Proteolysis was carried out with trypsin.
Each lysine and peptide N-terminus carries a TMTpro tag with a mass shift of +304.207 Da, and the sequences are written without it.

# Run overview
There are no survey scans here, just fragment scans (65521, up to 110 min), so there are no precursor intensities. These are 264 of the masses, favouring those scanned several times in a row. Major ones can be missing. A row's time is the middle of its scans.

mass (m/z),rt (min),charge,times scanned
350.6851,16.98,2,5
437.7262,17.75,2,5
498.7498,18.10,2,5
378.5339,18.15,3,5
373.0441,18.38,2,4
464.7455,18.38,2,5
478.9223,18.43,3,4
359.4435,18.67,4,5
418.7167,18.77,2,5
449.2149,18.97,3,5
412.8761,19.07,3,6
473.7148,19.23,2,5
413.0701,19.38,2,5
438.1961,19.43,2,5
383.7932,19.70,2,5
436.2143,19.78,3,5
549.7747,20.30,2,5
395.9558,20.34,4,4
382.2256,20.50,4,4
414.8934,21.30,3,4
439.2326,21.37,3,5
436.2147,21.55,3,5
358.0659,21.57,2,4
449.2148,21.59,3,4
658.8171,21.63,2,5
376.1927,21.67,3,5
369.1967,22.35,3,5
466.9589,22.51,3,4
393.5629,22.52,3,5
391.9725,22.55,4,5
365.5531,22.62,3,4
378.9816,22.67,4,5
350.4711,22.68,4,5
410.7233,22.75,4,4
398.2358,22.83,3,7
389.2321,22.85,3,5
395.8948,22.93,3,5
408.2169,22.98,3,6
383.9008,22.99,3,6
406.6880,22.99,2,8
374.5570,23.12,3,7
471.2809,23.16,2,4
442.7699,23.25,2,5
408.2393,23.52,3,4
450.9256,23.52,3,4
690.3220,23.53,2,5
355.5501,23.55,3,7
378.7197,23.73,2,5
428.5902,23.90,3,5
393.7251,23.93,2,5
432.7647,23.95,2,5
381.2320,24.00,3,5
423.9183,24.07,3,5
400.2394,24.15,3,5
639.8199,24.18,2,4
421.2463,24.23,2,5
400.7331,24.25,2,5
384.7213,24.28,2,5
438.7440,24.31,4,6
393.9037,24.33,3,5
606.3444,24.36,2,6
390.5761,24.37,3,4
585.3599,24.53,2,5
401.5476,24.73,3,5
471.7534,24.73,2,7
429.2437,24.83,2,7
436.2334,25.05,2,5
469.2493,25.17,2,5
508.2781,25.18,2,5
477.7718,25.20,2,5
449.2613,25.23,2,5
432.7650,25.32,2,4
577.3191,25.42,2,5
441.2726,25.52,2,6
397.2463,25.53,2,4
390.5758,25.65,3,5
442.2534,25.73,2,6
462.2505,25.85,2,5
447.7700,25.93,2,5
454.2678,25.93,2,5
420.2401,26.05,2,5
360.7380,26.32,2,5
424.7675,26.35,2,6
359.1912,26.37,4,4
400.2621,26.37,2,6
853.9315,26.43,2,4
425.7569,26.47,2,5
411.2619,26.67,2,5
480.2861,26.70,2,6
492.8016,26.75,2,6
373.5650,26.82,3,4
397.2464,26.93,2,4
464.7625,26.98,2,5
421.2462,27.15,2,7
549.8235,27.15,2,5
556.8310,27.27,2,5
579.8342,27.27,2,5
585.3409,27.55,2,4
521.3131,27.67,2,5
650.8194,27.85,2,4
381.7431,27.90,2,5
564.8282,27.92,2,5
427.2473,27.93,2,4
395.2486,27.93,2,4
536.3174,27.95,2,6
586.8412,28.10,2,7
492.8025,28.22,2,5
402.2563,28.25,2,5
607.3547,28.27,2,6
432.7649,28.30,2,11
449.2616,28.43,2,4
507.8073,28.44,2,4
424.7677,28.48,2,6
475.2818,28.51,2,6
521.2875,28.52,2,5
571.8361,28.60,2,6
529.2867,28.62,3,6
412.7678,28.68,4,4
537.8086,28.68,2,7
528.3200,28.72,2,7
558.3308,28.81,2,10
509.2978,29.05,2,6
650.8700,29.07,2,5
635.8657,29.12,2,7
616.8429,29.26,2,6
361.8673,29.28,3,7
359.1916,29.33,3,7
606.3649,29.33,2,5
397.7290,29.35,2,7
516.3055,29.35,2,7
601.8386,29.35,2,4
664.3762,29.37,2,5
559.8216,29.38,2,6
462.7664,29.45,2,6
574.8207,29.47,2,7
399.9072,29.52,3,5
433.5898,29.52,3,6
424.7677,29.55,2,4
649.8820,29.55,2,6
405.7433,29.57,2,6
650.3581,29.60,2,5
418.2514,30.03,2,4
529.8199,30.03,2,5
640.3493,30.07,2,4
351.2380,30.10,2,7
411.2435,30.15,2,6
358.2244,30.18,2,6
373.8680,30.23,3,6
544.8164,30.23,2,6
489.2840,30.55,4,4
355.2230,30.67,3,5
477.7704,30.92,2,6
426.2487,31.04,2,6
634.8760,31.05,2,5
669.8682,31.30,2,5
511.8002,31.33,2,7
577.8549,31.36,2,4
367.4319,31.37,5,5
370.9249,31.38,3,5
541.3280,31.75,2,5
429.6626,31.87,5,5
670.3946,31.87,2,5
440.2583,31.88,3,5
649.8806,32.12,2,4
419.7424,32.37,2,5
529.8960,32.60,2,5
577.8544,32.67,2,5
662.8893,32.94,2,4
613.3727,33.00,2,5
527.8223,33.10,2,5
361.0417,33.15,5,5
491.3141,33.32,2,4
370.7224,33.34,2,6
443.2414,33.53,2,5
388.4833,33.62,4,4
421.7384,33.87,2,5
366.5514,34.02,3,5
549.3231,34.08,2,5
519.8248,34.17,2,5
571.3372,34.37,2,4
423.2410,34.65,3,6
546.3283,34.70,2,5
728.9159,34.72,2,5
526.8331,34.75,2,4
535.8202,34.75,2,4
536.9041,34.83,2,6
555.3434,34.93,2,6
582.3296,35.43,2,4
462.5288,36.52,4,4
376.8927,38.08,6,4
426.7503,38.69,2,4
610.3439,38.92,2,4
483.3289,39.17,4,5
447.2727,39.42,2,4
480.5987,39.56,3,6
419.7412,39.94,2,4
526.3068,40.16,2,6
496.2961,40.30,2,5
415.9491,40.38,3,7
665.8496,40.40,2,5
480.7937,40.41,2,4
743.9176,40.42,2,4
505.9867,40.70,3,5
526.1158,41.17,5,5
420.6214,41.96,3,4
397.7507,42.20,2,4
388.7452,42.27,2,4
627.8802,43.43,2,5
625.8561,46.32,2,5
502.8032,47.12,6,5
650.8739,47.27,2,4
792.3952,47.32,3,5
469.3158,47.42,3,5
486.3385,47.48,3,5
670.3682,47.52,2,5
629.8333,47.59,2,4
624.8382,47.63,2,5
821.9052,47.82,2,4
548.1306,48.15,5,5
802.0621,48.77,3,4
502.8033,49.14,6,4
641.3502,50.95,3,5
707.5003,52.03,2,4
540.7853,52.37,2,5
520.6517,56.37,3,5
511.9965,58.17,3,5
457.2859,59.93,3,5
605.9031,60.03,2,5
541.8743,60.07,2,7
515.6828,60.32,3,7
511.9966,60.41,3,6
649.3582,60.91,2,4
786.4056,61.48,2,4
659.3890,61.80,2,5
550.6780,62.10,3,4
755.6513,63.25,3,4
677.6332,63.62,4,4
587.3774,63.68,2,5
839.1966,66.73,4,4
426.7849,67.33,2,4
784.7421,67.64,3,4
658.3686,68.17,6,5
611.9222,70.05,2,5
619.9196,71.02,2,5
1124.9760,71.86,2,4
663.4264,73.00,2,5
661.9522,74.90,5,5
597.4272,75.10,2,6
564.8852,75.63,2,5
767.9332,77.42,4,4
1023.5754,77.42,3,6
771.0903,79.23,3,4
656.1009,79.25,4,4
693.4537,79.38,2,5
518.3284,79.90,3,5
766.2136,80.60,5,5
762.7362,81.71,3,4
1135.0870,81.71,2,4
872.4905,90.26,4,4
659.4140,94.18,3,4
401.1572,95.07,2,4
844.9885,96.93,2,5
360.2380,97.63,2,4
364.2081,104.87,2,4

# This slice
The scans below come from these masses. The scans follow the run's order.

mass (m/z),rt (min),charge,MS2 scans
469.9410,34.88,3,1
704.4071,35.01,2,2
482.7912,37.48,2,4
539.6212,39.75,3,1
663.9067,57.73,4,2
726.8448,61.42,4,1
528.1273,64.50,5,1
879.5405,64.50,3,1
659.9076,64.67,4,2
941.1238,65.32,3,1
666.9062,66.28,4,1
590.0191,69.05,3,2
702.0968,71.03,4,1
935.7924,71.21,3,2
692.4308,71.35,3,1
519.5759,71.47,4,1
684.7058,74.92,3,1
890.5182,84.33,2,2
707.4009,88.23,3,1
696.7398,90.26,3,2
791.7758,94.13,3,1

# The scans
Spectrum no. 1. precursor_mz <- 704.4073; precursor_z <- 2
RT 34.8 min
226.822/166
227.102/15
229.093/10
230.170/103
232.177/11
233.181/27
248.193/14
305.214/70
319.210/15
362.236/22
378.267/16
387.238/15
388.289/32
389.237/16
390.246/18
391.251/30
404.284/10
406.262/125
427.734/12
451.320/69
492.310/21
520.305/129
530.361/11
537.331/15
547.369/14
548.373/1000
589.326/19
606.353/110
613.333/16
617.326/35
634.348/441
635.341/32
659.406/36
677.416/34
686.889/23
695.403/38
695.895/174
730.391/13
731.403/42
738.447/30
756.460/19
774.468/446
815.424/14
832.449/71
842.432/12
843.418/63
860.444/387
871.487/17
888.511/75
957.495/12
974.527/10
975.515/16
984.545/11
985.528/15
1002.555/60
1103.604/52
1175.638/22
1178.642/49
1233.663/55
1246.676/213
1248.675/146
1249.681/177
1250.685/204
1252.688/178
Suggested sequence: TNNPEPK
Confidence in the match: very strong
Matched peaks: internal-PE at 227.10 | internal-NN at 229.09 | whole tag at 305.21 | a1 at 378.27 | b1 at 406.26 | y1 at 451.32 | a2 at 492.31 | b2 at 520.31 | y2-H2O at 530.36 | y2 at 548.37 | a3 at 606.35 | b3-NH3 at 617.33 | b3 at 634.35 | y3-H2O at 659.41 | y3 at 677.42 | p-H2O++ at 695.40 | p-NH3++ at 695.90 | b4 at 731.40 | y4-H2O at 756.46 | y4 at 774.47 | a5 at 832.45 | b5-H2O at 842.43 | b5-NH3 at 843.42 | b5 at 860.44 | y5-NH3 at 871.49 | y5 at 888.51 | b6 at 957.50 | y6-H2O at 984.55 | y6-NH3 at 985.53 | y6 at 1002.56

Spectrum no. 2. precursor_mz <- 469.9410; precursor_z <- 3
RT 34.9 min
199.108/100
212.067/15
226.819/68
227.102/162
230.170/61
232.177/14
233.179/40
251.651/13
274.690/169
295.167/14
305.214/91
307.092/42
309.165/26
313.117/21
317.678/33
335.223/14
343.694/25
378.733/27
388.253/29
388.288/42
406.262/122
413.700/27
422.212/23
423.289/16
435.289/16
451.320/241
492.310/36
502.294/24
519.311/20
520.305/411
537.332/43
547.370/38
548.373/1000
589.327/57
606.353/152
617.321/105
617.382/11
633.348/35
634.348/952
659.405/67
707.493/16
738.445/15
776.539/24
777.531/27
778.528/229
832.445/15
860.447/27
The same neutral mass as scan 1, at another charge and at about the same time. The peaks in common include scan 1's b1, b2, b3, b5, y1 and y2.
Suggested sequence: TNNPEPK
Confidence in the match: strong
Matched peaks: internal-PE-CO at 199.11 | internal-PE at 227.10 | y2++ at 274.69 | whole tag at 305.21 | y4-H2O++ at 378.73 | b1 at 406.26 | y1 at 451.32 | a2 at 492.31 | b2-H2O at 502.29 | b2 at 520.31 | y2 at 548.37 | a3 at 606.35 | b3-NH3 at 617.32 | b3 at 634.35 | y3-H2O at 659.41 | a5 at 832.45 | b5 at 860.45

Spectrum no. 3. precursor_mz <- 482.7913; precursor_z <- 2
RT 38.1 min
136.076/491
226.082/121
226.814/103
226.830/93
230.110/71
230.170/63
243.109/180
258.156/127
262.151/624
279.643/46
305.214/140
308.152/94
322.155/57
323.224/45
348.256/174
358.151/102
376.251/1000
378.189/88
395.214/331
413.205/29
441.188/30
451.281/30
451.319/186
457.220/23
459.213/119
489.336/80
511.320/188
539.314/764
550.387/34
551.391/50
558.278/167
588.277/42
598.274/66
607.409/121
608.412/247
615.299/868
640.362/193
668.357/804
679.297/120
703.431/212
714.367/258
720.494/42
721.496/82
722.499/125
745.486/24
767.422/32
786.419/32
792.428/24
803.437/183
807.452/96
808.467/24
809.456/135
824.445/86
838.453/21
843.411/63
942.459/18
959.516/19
Suggested sequence: unassigned
Seems to contain ions of: AYEVGYHM[Oxidation]R/3 at m/z 482.58, with y2 at 322.16 | y3 at 459.21 | b2 at 539.31 | b3 at 668.36 | y5 at 679.30 | b4 at 767.42 | b5 at 824.45

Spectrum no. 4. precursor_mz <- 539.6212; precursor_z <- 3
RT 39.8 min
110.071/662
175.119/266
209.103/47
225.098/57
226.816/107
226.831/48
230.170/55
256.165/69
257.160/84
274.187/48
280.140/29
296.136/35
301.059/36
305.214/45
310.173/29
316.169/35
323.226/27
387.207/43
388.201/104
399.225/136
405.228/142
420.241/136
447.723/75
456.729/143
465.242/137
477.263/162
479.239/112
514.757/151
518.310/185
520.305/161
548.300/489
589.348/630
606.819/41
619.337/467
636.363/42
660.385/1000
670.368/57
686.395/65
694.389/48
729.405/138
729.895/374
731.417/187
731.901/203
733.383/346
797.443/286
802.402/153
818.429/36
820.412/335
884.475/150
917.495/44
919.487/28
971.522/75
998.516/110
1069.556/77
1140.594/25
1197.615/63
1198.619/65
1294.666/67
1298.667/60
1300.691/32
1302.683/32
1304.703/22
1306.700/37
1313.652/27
Suggested sequence: DGAANSHAAIMVR
Confidence in the match: very strong
Matched peaks: H immonium at 110.07 | y1 at 175.12 | internal-HA at 209.10 | internal-SH at 225.10 | internal-AAI at 256.17 | y2-NH3 at 257.16 | y2 at 274.19 | internal-HAA at 280.14 | internal-SHA at 296.14 | whole tag at 305.21 | internal-AIM at 316.17 | internal-AAIM at 387.21 | y3-NH3 at 388.20 | y7++ at 399.23 | y3 at 405.23 | b1 at 420.24 | b2 at 477.26 | b7++ at 479.24 | b8++ at 514.76 | y4 at 518.31 | a3 at 520.31 | b3 at 548.30 | y5 at 589.35 | b10++ at 606.82 | b4 at 619.34 | y6 at 660.39 | b5 at 733.38 | y7 at 797.44 | b6-H2O at 802.40 | b6 at 820.41 | y8 at 884.48 | y9 at 998.52 | y10 at 1069.56 | y11 at 1140.59 | y12 at 1197.62 | y12 isotope at 1198.62

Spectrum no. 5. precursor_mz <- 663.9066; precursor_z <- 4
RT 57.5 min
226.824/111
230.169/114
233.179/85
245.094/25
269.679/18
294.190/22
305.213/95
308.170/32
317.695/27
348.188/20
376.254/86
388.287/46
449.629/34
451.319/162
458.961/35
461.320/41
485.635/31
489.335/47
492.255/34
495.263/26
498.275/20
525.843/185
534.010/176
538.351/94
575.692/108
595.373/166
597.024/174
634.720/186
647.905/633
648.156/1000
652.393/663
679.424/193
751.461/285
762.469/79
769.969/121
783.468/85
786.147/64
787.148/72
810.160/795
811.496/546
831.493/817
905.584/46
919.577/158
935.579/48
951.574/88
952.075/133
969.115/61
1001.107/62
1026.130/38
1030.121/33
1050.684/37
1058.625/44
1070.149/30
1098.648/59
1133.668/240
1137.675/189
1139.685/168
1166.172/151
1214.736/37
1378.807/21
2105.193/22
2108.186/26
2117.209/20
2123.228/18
Suggested sequence: ALKEPARPM[Oxidation]VAIVGGSK
Confidence in the match: very strong
Matched peaks: y2++ at 269.68 | whole tag at 305.21 | y4-H2O++ at 317.70 | b1 at 376.25 | y1 at 451.32 | b7+++ at 458.96 | b3++ at 461.32 | b2 at 489.34 | b4++ at 525.84 | y2 at 538.35 | y3 at 595.37 | b11+++ at 597.02 | b12+++ at 634.72 | p-CH4SO++++ at 647.91 | p-CH4SO++++ isotope at 648.16 | y4 at 652.39 | b7-NH3++ at 679.42 | y5 at 751.46 | y7 at 935.58 | b12++ at 951.57 | b12++ isotope at 952.08 | b13++ at 1001.11 | b4 at 1050.68 | y10-CH4SO at 1214.74

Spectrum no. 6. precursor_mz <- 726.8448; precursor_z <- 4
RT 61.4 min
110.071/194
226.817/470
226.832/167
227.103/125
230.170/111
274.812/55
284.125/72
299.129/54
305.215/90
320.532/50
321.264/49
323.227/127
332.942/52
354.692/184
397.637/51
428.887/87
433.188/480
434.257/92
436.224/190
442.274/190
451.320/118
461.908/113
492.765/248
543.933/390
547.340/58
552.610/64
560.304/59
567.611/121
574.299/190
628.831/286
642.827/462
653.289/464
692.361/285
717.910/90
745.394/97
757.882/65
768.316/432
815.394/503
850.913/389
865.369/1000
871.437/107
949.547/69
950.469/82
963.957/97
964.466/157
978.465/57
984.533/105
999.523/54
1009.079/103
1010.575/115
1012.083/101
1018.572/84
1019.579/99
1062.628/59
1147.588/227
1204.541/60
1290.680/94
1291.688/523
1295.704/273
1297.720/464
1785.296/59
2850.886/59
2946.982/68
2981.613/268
Suggested sequence: HHEYLYHVMDAPEIPDAEYDR
Confidence in the match: very strong
Matched peaks: H immonium at 110.07 | internal-PE at 227.10 | internal-DAP at 284.13 | whole tag at 305.22 | b3++ at 354.69 | b7+++ at 428.89 | y7++ at 433.19 | b4++ at 436.22 | b1 at 442.27 | b8+++ at 461.91 | b5++ at 492.77 | b10+++ at 543.93 | b11+++ at 567.61 | b6++ at 574.30 | b7++ at 642.83 | y5 at 653.29 | b8++ at 692.36 | b9++ at 757.88 | y6 at 768.32 | b10++ at 815.39 | b11++ at 850.91 | y7 at 865.37 | b4 at 871.44 | b13++ at 963.96 | b13++ isotope at 964.47 | b6 at 1147.59 | y10 at 1204.54

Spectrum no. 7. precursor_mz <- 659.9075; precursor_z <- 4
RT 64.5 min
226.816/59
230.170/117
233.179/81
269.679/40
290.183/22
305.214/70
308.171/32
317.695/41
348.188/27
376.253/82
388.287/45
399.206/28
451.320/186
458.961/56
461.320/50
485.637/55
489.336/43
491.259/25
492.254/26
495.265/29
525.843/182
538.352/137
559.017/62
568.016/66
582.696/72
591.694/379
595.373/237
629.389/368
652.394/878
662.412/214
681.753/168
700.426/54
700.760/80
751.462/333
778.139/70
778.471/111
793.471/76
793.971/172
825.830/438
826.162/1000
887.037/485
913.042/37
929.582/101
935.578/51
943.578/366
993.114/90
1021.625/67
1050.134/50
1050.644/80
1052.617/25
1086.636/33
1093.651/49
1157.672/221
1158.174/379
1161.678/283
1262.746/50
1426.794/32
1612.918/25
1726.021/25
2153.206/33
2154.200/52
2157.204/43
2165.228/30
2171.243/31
Relative to scan 5, this peptide measures about 16.00 Da lighter. The peaks in common include that scan's b7+++, y1, y2, y2++, y3, y4, y5 and y7. Shifted by that mass, divided by the ion's charge: scan 5's b11+++ to 591.69, b12++ to 943.58, b12+++ to 629.39, b13++ to 993.11.
Suggested sequence: ALKEPARPMVAIVGGSK
Confidence in the match: very strong
Matched peaks: y2++ at 269.68 | whole tag at 305.21 | y4-H2O++ at 317.70 | b1 at 376.25 | internal-PMVA at 399.21 | y1 at 451.32 | b7+++ at 458.96 | b3++ at 461.32 | b2 at 489.34 | b4++ at 525.84 | y2 at 538.35 | b10+++ at 568.02 | b11+++ at 591.69 | y3 at 595.37 | b12+++ at 629.39 | y4 at 652.39 | b13+++ at 662.41 | b15+++ at 700.43 | b15+++ isotope at 700.76 | y5 at 751.46 | b9-NH3++ at 793.47 | y13++ at 793.97 | b11++ at 887.04 | y7 at 935.58 | b12++ at 943.58 | b13++ at 993.11 | b14++ at 1021.63 | b15++ at 1050.13 | b15++ isotope at 1050.64 | b16++ at 1093.65 | y10 at 1262.75

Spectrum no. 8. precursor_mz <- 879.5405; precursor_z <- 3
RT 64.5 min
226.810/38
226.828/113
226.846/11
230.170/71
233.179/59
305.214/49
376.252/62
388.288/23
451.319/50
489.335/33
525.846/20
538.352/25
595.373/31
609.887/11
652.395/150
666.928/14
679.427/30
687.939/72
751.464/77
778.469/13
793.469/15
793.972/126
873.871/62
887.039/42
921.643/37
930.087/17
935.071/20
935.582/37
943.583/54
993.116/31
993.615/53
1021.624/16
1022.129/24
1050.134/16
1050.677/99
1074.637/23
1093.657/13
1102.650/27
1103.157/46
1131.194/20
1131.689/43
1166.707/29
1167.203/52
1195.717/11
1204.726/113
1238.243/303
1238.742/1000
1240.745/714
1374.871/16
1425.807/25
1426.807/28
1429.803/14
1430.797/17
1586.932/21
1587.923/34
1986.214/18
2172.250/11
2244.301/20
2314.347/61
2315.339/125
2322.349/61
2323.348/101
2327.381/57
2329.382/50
The same neutral mass as scan 7, at another charge and at about the same time. Shared peaks include that scan's b16++, y1, y2, y3, y4, y5, y7 and y13++.
Suggested sequence: ALKEPARPMVAIVGGSK
Confidence in the match: very strong
Matched peaks: whole tag at 305.21 | b1 at 376.25 | y1 at 451.32 | b2 at 489.34 | b4++ at 525.85 | y2 at 538.35 | y3 at 595.37 | b6++ at 609.89 | y4 at 652.40 | b7-NH3++ at 679.43 | b7++ at 687.94 | y5 at 751.46 | b9-NH3++ at 793.47 | y13++ at 793.97 | p-NH3+++ at 873.87 | b11++ at 887.04 | b3 at 921.64 | b12-NH3++ at 935.07 | y7 at 935.58 | b12++ at 943.58 | b13++ at 993.12 | b13++ isotope at 993.62 | b14++ at 1021.62 | b14++ isotope at 1022.13 | b15++ at 1050.13 | b4 at 1050.68 | y15++ at 1074.64 | b16++ at 1093.66 | y16++ at 1131.19 | y16++ isotope at 1131.69 | b7 at 1374.87 | y13 at 1586.93 | y13 isotope at 1587.92

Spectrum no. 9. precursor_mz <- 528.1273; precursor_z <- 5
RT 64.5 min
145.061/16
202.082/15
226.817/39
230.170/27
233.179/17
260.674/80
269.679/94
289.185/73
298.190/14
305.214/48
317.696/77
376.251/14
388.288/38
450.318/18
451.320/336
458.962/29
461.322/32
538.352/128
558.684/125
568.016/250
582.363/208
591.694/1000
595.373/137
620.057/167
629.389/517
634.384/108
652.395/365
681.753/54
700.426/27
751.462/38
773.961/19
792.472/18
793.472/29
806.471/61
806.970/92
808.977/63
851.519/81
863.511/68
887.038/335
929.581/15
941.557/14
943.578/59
Same neutral mass as scan 8, in a different charge state and at about the same time. The peaks in common include that scan's b1, b11++, b12++, y1, y2, y3, y4 and y5.
Suggested sequence: ALKEPARPMVAIVGGSK
Confidence in the match: very strong
Matched peaks: internal-GS at 145.06 | internal-GGS at 202.08 | y2-H2O++ at 260.67 | y2++ at 269.68 | y3-H2O++ at 289.19 | y3++ at 298.19 | whole tag at 305.21 | y4-H2O++ at 317.70 | b1 at 376.25 | y1 at 451.32 | b7+++ at 458.96 | b3++ at 461.32 | y2 at 538.35 | b10+++ at 568.02 | b11+++ at 591.69 | y3 at 595.37 | b12+++ at 629.39 | y4-H2O at 634.38 | y4 at 652.40 | b15+++ at 700.43 | y5 at 751.46 | b9-NH3++ at 793.47 | b10++ at 851.52 | b11++ at 887.04 | b12++ at 943.58

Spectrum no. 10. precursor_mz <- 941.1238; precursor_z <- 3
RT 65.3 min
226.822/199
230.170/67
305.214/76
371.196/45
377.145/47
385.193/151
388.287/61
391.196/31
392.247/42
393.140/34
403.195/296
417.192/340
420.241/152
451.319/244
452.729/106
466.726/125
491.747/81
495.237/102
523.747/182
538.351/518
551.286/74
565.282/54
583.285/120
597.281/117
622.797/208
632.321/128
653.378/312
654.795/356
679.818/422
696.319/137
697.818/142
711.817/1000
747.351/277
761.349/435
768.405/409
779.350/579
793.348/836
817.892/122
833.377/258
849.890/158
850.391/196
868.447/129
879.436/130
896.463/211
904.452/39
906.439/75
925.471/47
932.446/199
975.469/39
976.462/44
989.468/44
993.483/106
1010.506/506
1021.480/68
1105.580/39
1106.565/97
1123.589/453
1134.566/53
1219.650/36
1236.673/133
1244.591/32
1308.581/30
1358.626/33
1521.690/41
Suggested sequence: unassigned

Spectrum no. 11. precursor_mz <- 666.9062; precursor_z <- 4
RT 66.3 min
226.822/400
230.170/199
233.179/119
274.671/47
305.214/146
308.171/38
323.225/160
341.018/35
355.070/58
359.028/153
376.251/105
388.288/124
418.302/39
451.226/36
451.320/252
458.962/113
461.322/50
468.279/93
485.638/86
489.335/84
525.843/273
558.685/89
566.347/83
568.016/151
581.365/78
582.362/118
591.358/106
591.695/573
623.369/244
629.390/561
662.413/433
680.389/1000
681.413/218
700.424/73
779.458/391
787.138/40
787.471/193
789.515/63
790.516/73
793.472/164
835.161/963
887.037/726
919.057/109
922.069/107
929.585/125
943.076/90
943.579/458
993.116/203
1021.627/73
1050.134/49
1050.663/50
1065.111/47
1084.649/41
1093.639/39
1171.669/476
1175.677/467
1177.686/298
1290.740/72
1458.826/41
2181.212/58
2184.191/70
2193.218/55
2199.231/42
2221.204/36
Relative to scan 7, this peptide measures about 27.99 Da heavier. The peaks in common include scan 7's b12++, b12+++, b13++, b13+++, b14++, b15++, b15+++ and y1. Shifted by that mass: that scan's y2 to 566.35, y3 to 623.37, y4 to 680.39, y5 to 779.46, y10 to 1290.74.
Suggested sequence: ALKEPARPMVAIVGGS[Formyl]K
Confidence in the match: strong
Matched peaks: y2-H2O++ at 274.67 | whole tag at 305.21 | b1 at 376.25 | y1 at 451.32 | b7+++ at 458.96 | b3++ at 461.32 | b2 at 489.34 | b4++ at 525.84 | y2 at 566.35 | b10+++ at 568.02 | b11+++ at 591.70 | y3 at 623.37 | b12+++ at 629.39 | b13+++ at 662.41 | y4 at 680.39 | b14+++ at 681.41 | b15+++ at 700.42 | y5 at 779.46 | b9-NH3++ at 793.47 | b11++ at 887.04 | b12++ at 943.58 | b13++ at 993.12 | b14++ at 1021.63 | b15++ at 1050.13 | y9-H2O at 1175.68 | y10 at 1290.74

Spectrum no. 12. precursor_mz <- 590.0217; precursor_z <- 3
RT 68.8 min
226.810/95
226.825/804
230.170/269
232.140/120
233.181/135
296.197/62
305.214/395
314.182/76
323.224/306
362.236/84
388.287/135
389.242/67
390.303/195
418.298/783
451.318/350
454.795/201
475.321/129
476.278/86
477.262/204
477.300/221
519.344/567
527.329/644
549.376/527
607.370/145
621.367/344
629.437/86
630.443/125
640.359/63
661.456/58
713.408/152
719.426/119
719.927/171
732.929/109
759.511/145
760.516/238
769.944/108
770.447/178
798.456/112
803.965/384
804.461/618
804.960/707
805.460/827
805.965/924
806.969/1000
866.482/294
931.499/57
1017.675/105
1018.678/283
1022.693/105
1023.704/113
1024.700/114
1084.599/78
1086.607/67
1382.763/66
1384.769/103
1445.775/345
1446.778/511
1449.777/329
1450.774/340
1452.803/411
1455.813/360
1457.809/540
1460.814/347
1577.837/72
Suggested sequence: GNKFWPVVGR
Confidence in the match: strong
Matched peaks: y2 at 232.14 | whole tag at 305.21 | y3-NH3 at 314.18 | b1 at 362.24 | b3++ at 454.80 | b2 at 476.28 | y5 at 527.33 | b5++ at 621.37 | y6 at 713.41 | b7++ at 719.43 | b7++ isotope at 719.93

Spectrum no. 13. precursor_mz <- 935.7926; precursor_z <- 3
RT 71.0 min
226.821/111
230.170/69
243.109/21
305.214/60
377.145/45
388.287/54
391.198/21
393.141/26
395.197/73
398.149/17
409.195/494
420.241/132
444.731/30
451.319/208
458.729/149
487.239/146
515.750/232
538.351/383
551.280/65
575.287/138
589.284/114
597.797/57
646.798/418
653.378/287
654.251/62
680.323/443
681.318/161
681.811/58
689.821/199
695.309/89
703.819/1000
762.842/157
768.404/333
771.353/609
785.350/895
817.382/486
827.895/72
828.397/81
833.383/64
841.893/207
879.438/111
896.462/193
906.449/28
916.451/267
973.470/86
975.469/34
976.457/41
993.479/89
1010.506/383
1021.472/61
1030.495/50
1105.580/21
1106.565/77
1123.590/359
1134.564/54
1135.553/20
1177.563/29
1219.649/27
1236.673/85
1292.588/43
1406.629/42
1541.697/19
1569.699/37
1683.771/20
Suggested sequence: DMEH[Oxidation]VGGFDNFILNQDDSK
Confidence in the match: moderate
Alternatives: DM[Oxidation]EHVGGFDNFILNQDDSK (very weak)
Too few site-determining ions to place the modification firmly.
Matched peaks under the best match: internal-NQ at 243.11 | whole tag at 305.21 | internal-FDN at 377.15 | b1 at 420.24 | y1 at 451.32 | y2 at 538.35 | b2 at 551.28 | y3 at 653.38 | b3 at 680.32 | y4 at 768.40 | b11++ at 785.35 | b4 at 833.38 | b12++ at 841.89 | y5-NH3 at 879.44 | y5 at 896.46 | y6-NH3 at 993.48 | y6 at 1010.51 | y7-H2O at 1105.58 | y7-NH3 at 1106.57 | y7 at 1123.59 | y8-NH3 at 1219.65 | y8 at 1236.67 | a11 at 1541.70 | b11 at 1569.70

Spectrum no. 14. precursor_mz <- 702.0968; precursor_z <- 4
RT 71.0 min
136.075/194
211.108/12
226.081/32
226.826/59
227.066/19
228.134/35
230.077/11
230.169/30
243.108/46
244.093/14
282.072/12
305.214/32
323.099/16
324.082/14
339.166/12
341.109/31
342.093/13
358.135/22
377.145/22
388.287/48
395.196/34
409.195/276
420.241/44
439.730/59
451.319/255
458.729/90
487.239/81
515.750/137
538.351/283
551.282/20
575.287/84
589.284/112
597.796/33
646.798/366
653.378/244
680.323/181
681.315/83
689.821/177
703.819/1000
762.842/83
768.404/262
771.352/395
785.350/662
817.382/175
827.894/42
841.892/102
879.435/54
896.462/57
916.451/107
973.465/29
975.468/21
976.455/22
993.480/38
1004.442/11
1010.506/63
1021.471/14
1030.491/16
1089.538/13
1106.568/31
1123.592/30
Suggested sequence: DM[Oxidation]EHVGGFDNFILNQDDSK
Confidence in the match: moderate
Alternatives: DMEH[Oxidation]VGGFDNFILNQDDSK (very weak)
Too few site-determining ions to place the modification firmly.
Matched peaks under the best match: whole tag at 305.21 | internal-NQD at 358.14 | internal-FDN at 377.15 | b1 at 420.24 | y5-H2O++ at 439.73 | y1 at 451.32 | y2 at 538.35 | y3 at 653.38 | y4 at 768.40 | b11++ at 785.35 | b12++ at 841.89 | y5-NH3 at 879.44 | y5 at 896.46 | y6-NH3 at 993.48 | y6 at 1010.51 | y7-NH3 at 1106.57 | y7 at 1123.59

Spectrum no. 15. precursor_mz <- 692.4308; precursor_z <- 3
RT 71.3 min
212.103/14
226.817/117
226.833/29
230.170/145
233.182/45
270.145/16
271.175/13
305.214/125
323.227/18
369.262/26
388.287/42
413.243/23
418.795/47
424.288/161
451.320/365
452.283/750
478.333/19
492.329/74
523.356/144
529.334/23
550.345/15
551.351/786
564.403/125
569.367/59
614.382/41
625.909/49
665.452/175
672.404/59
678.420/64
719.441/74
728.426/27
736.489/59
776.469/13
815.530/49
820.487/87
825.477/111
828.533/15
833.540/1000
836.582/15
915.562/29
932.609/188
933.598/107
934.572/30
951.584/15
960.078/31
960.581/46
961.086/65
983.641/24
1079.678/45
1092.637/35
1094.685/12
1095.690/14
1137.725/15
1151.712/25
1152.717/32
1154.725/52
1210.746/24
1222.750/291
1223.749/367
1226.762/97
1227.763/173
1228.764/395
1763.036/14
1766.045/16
Suggested sequence: KVFPGLPNYK
Confidence in the match: strong
Matched peaks: whole tag at 305.21 | b1++ at 369.26 | y4++ at 413.24 | b2++ at 418.80 | y1 at 451.32 | b3++ at 492.33 | b5++ at 569.37 | y2 at 614.38 | b6++ at 625.91 | y3 at 728.43 | y4 at 825.48 | b2 at 836.58 | y7 at 1092.64 | b5 at 1137.73
Apparently also in the isolation window: FVPATLK/2 at m/z 692.45, with b2 at 551.35 | y2 at 564.40 | y3 at 665.45 | b4 at 719.44 | y4 at 736.49 | b5 at 820.49 | y5 at 833.54 | y6 at 932.61

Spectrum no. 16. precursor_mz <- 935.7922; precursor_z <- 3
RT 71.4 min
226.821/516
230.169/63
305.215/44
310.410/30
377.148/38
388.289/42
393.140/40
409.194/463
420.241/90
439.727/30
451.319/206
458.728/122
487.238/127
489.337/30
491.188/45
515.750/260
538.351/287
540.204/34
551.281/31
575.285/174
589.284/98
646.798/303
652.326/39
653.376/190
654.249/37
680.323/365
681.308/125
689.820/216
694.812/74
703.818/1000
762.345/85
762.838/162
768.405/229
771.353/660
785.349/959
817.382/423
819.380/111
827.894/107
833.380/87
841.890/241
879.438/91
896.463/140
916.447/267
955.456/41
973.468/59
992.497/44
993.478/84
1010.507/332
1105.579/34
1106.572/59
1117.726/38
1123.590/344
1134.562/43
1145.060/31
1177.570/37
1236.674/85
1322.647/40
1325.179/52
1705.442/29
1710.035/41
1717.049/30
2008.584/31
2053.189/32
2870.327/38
Suggested sequence: DMEH[Oxidation]VGGFDNFILNQDDSK
Confidence in the match: moderate
Alternatives: DM[Oxidation]EHVGGFDNFILNQDDSK (very weak)
Too few site-determining ions to place the modification firmly.
Matched peaks under the best match: whole tag at 305.22 | internal-FDN at 377.15 | b1 at 420.24 | y5-H2O++ at 439.73 | y1 at 451.32 | y2 at 538.35 | b2 at 551.28 | a3 at 652.33 | y3 at 653.38 | b3 at 680.32 | y4 at 768.41 | b11++ at 785.35 | b4 at 833.38 | b12++ at 841.89 | y5-NH3 at 879.44 | y5 at 896.46 | b14++ at 955.46 | y6-H2O at 992.50 | y6-NH3 at 993.48 | y6 at 1010.51 | y7-H2O at 1105.58 | y7-NH3 at 1106.57 | y7 at 1123.59 | y8 at 1236.67

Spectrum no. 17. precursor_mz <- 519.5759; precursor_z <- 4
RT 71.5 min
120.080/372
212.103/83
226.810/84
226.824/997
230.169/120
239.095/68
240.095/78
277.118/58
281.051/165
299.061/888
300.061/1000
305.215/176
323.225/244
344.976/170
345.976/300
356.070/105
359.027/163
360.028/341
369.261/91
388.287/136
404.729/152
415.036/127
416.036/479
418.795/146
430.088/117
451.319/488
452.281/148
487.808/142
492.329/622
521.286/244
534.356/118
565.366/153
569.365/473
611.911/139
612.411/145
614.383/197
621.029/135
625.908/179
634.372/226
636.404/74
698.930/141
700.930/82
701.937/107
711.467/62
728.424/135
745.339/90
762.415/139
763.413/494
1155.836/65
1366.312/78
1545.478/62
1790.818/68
Same neutral mass as scan 15, in a different charge state and at about the same time. Recurring here: that scan's b1++, b2++, b3++, b5++, b6++, y1, y2 and y3.
Suggested sequence: KVFPGLPNYK
Confidence in the match: very strong
Matched peaks: F immonium at 120.08 | whole tag at 305.22 | b1++ at 369.26 | y4-NH3++ at 404.73 | b2++ at 418.80 | y1 at 451.32 | b3++ at 492.33 | b5++ at 569.37 | y2 at 614.38 | b6++ at 625.91 | y3 at 728.42

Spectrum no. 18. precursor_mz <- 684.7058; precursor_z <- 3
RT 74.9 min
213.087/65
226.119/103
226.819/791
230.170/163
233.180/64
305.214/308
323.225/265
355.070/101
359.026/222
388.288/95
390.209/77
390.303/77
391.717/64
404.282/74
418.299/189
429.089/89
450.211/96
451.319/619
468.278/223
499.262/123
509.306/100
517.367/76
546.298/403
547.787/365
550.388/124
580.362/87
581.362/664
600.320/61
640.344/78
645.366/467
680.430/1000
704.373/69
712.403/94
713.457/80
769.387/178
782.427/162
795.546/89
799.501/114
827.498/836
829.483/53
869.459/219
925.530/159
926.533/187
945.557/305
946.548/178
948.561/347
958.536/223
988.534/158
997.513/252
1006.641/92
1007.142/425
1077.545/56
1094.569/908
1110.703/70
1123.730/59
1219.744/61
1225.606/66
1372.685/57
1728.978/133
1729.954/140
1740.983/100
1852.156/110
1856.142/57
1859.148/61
Suggested sequence: YLVFMPGASHVGVSQR
Confidence in the match: very strong
Matched peaks: internal-PGA at 226.12 | whole tag at 305.21 | y3 at 390.21 | y7++ at 391.72 | internal-PGASH at 450.21 | b1 at 468.28 | y10++ at 499.26 | y5 at 546.30 | y11++ at 547.79 | b2 at 581.36 | y6 at 645.37 | b3 at 680.43 | b10++ at 704.37 | y7 at 782.43 | a4 at 799.50 | b4 at 827.50 | y8 at 869.46 | b5 at 958.54 | y10 at 997.51 | y11-NH3 at 1077.55 | y11 at 1094.57 | y12 at 1225.61 | y13 at 1372.69

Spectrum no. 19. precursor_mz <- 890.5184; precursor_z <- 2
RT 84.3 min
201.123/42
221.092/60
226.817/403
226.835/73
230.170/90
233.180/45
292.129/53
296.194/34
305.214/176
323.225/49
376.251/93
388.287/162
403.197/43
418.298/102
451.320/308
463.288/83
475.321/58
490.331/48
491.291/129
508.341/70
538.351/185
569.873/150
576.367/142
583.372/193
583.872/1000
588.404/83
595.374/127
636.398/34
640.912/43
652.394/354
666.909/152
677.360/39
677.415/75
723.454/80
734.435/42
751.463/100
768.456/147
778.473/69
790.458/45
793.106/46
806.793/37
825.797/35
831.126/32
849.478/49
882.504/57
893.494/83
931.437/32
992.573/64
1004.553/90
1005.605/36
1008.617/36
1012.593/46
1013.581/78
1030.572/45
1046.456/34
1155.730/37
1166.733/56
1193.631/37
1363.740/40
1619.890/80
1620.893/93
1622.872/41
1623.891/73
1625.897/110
Suggested sequence: LGLYFNPYGK
Confidence in the match: strong
Matched peaks: whole tag at 305.21 | b1 at 418.30 | y1 at 451.32 | b2 at 475.32 | y2-H2O at 490.33 | y2 at 508.34 | b3 at 588.40 | b4 at 751.46 | y4 at 768.46 | y5 at 882.50

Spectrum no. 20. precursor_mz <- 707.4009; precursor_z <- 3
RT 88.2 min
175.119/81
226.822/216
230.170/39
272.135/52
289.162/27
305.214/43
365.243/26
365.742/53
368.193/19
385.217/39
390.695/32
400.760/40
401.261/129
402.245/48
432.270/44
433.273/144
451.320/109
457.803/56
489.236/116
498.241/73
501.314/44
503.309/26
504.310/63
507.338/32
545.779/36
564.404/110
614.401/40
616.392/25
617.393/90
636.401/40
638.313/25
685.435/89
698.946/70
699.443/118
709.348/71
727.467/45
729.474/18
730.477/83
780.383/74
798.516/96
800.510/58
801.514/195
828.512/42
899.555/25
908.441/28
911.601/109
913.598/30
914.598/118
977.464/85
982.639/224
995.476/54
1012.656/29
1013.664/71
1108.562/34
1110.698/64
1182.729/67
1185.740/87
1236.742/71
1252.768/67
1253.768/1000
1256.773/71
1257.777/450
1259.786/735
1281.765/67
Suggested sequence: W[Dioxidation]DAAQSLLATYIK
Confidence in the match: weak
Matched peaks: whole tag at 305.21 | y1 at 451.32 | y2 at 564.40 | b2 at 638.31 | b3 at 709.35 | y3 at 727.47 | b4 at 780.38 | y4 at 828.51 | y5 at 899.56 | b5 at 908.44 | b6-H2O at 977.46 | b6 at 995.48 | b7 at 1108.56

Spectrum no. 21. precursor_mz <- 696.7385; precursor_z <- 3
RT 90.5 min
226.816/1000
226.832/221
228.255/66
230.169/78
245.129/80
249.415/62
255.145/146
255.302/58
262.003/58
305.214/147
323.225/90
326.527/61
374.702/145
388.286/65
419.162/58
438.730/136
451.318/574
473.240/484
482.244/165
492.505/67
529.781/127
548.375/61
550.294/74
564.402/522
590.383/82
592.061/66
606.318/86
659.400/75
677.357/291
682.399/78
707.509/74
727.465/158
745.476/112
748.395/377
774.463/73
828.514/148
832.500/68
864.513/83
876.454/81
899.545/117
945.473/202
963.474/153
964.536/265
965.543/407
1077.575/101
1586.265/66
Suggested sequence: WDAAQSLLATYIK
Confidence in the match: very strong
Matched peaks: whole tag at 305.21 | y1 at 451.32 | y2 at 564.40 | b2 at 606.32 | b3 at 677.36 | y3 at 727.47 | b4 at 748.40 | y4 at 828.51 | b5 at 876.45 | y5 at 899.55 | b6-H2O at 945.47 | b6 at 963.47

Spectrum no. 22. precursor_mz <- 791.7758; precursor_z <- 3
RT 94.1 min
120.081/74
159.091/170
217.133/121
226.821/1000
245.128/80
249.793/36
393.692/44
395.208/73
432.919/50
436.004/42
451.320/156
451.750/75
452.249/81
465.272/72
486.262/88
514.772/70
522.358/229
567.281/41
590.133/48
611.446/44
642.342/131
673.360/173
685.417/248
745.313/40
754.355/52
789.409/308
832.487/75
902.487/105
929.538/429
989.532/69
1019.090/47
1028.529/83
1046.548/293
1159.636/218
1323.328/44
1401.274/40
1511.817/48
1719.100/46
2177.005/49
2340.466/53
Suggested sequence: SSYFLSGIWVPFYAK
Confidence in the match: very strong
Matched peaks: F immonium at 120.08 | W immonium at 159.09 | internal-PF-CO at 217.13 | internal-PF at 245.13 | y1 at 451.32 | y5++ at 465.27 | y2 at 522.36 | b3 at 642.34 | y3 at 685.42 | b4 at 789.41 | y4 at 832.49 | b5 at 902.49 | y5 at 929.54 | b6 at 989.53 | b7-H2O at 1028.53 | b7 at 1046.55 | b8 at 1159.64

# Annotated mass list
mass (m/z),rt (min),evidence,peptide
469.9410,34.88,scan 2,TNNPEPK
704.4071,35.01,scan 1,TNNPEPK
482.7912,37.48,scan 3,unknown
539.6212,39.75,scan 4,DGAANSHAAIMVR
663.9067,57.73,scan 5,ALKEPARPM[Oxidation]VAIVGGSK
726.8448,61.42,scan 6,HHEYLYHVMDAPEIPDAEYDR
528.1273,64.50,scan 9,ALKEPARPMVAIVGGSK
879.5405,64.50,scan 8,ALKEPARPMVAIVGGSK
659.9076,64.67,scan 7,ALKEPARPMVAIVGGSK
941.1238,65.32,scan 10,unknown
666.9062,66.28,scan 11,ALKEPARPMVAIVGGS[Formyl]K
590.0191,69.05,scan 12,GNKFWPVVGR
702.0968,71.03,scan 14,DM[Oxidation]EHVGGFDNFILNQDDSK (site uncertain)
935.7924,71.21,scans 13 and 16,DMEH[Oxidation]VGGFDNFILNQDDSK (site uncertain)
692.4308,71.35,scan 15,KVFPGLPNYK
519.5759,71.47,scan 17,KVFPGLPNYK
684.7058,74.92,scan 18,YLVFMPGASHVGVSQR
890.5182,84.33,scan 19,LGLYFNPYGK
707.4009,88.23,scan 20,W[Dioxidation]DAAQSLLATYIK (only a guess)
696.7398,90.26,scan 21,WDAAQSLLATYIK
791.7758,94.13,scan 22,SSYFLSGIWVPFYAK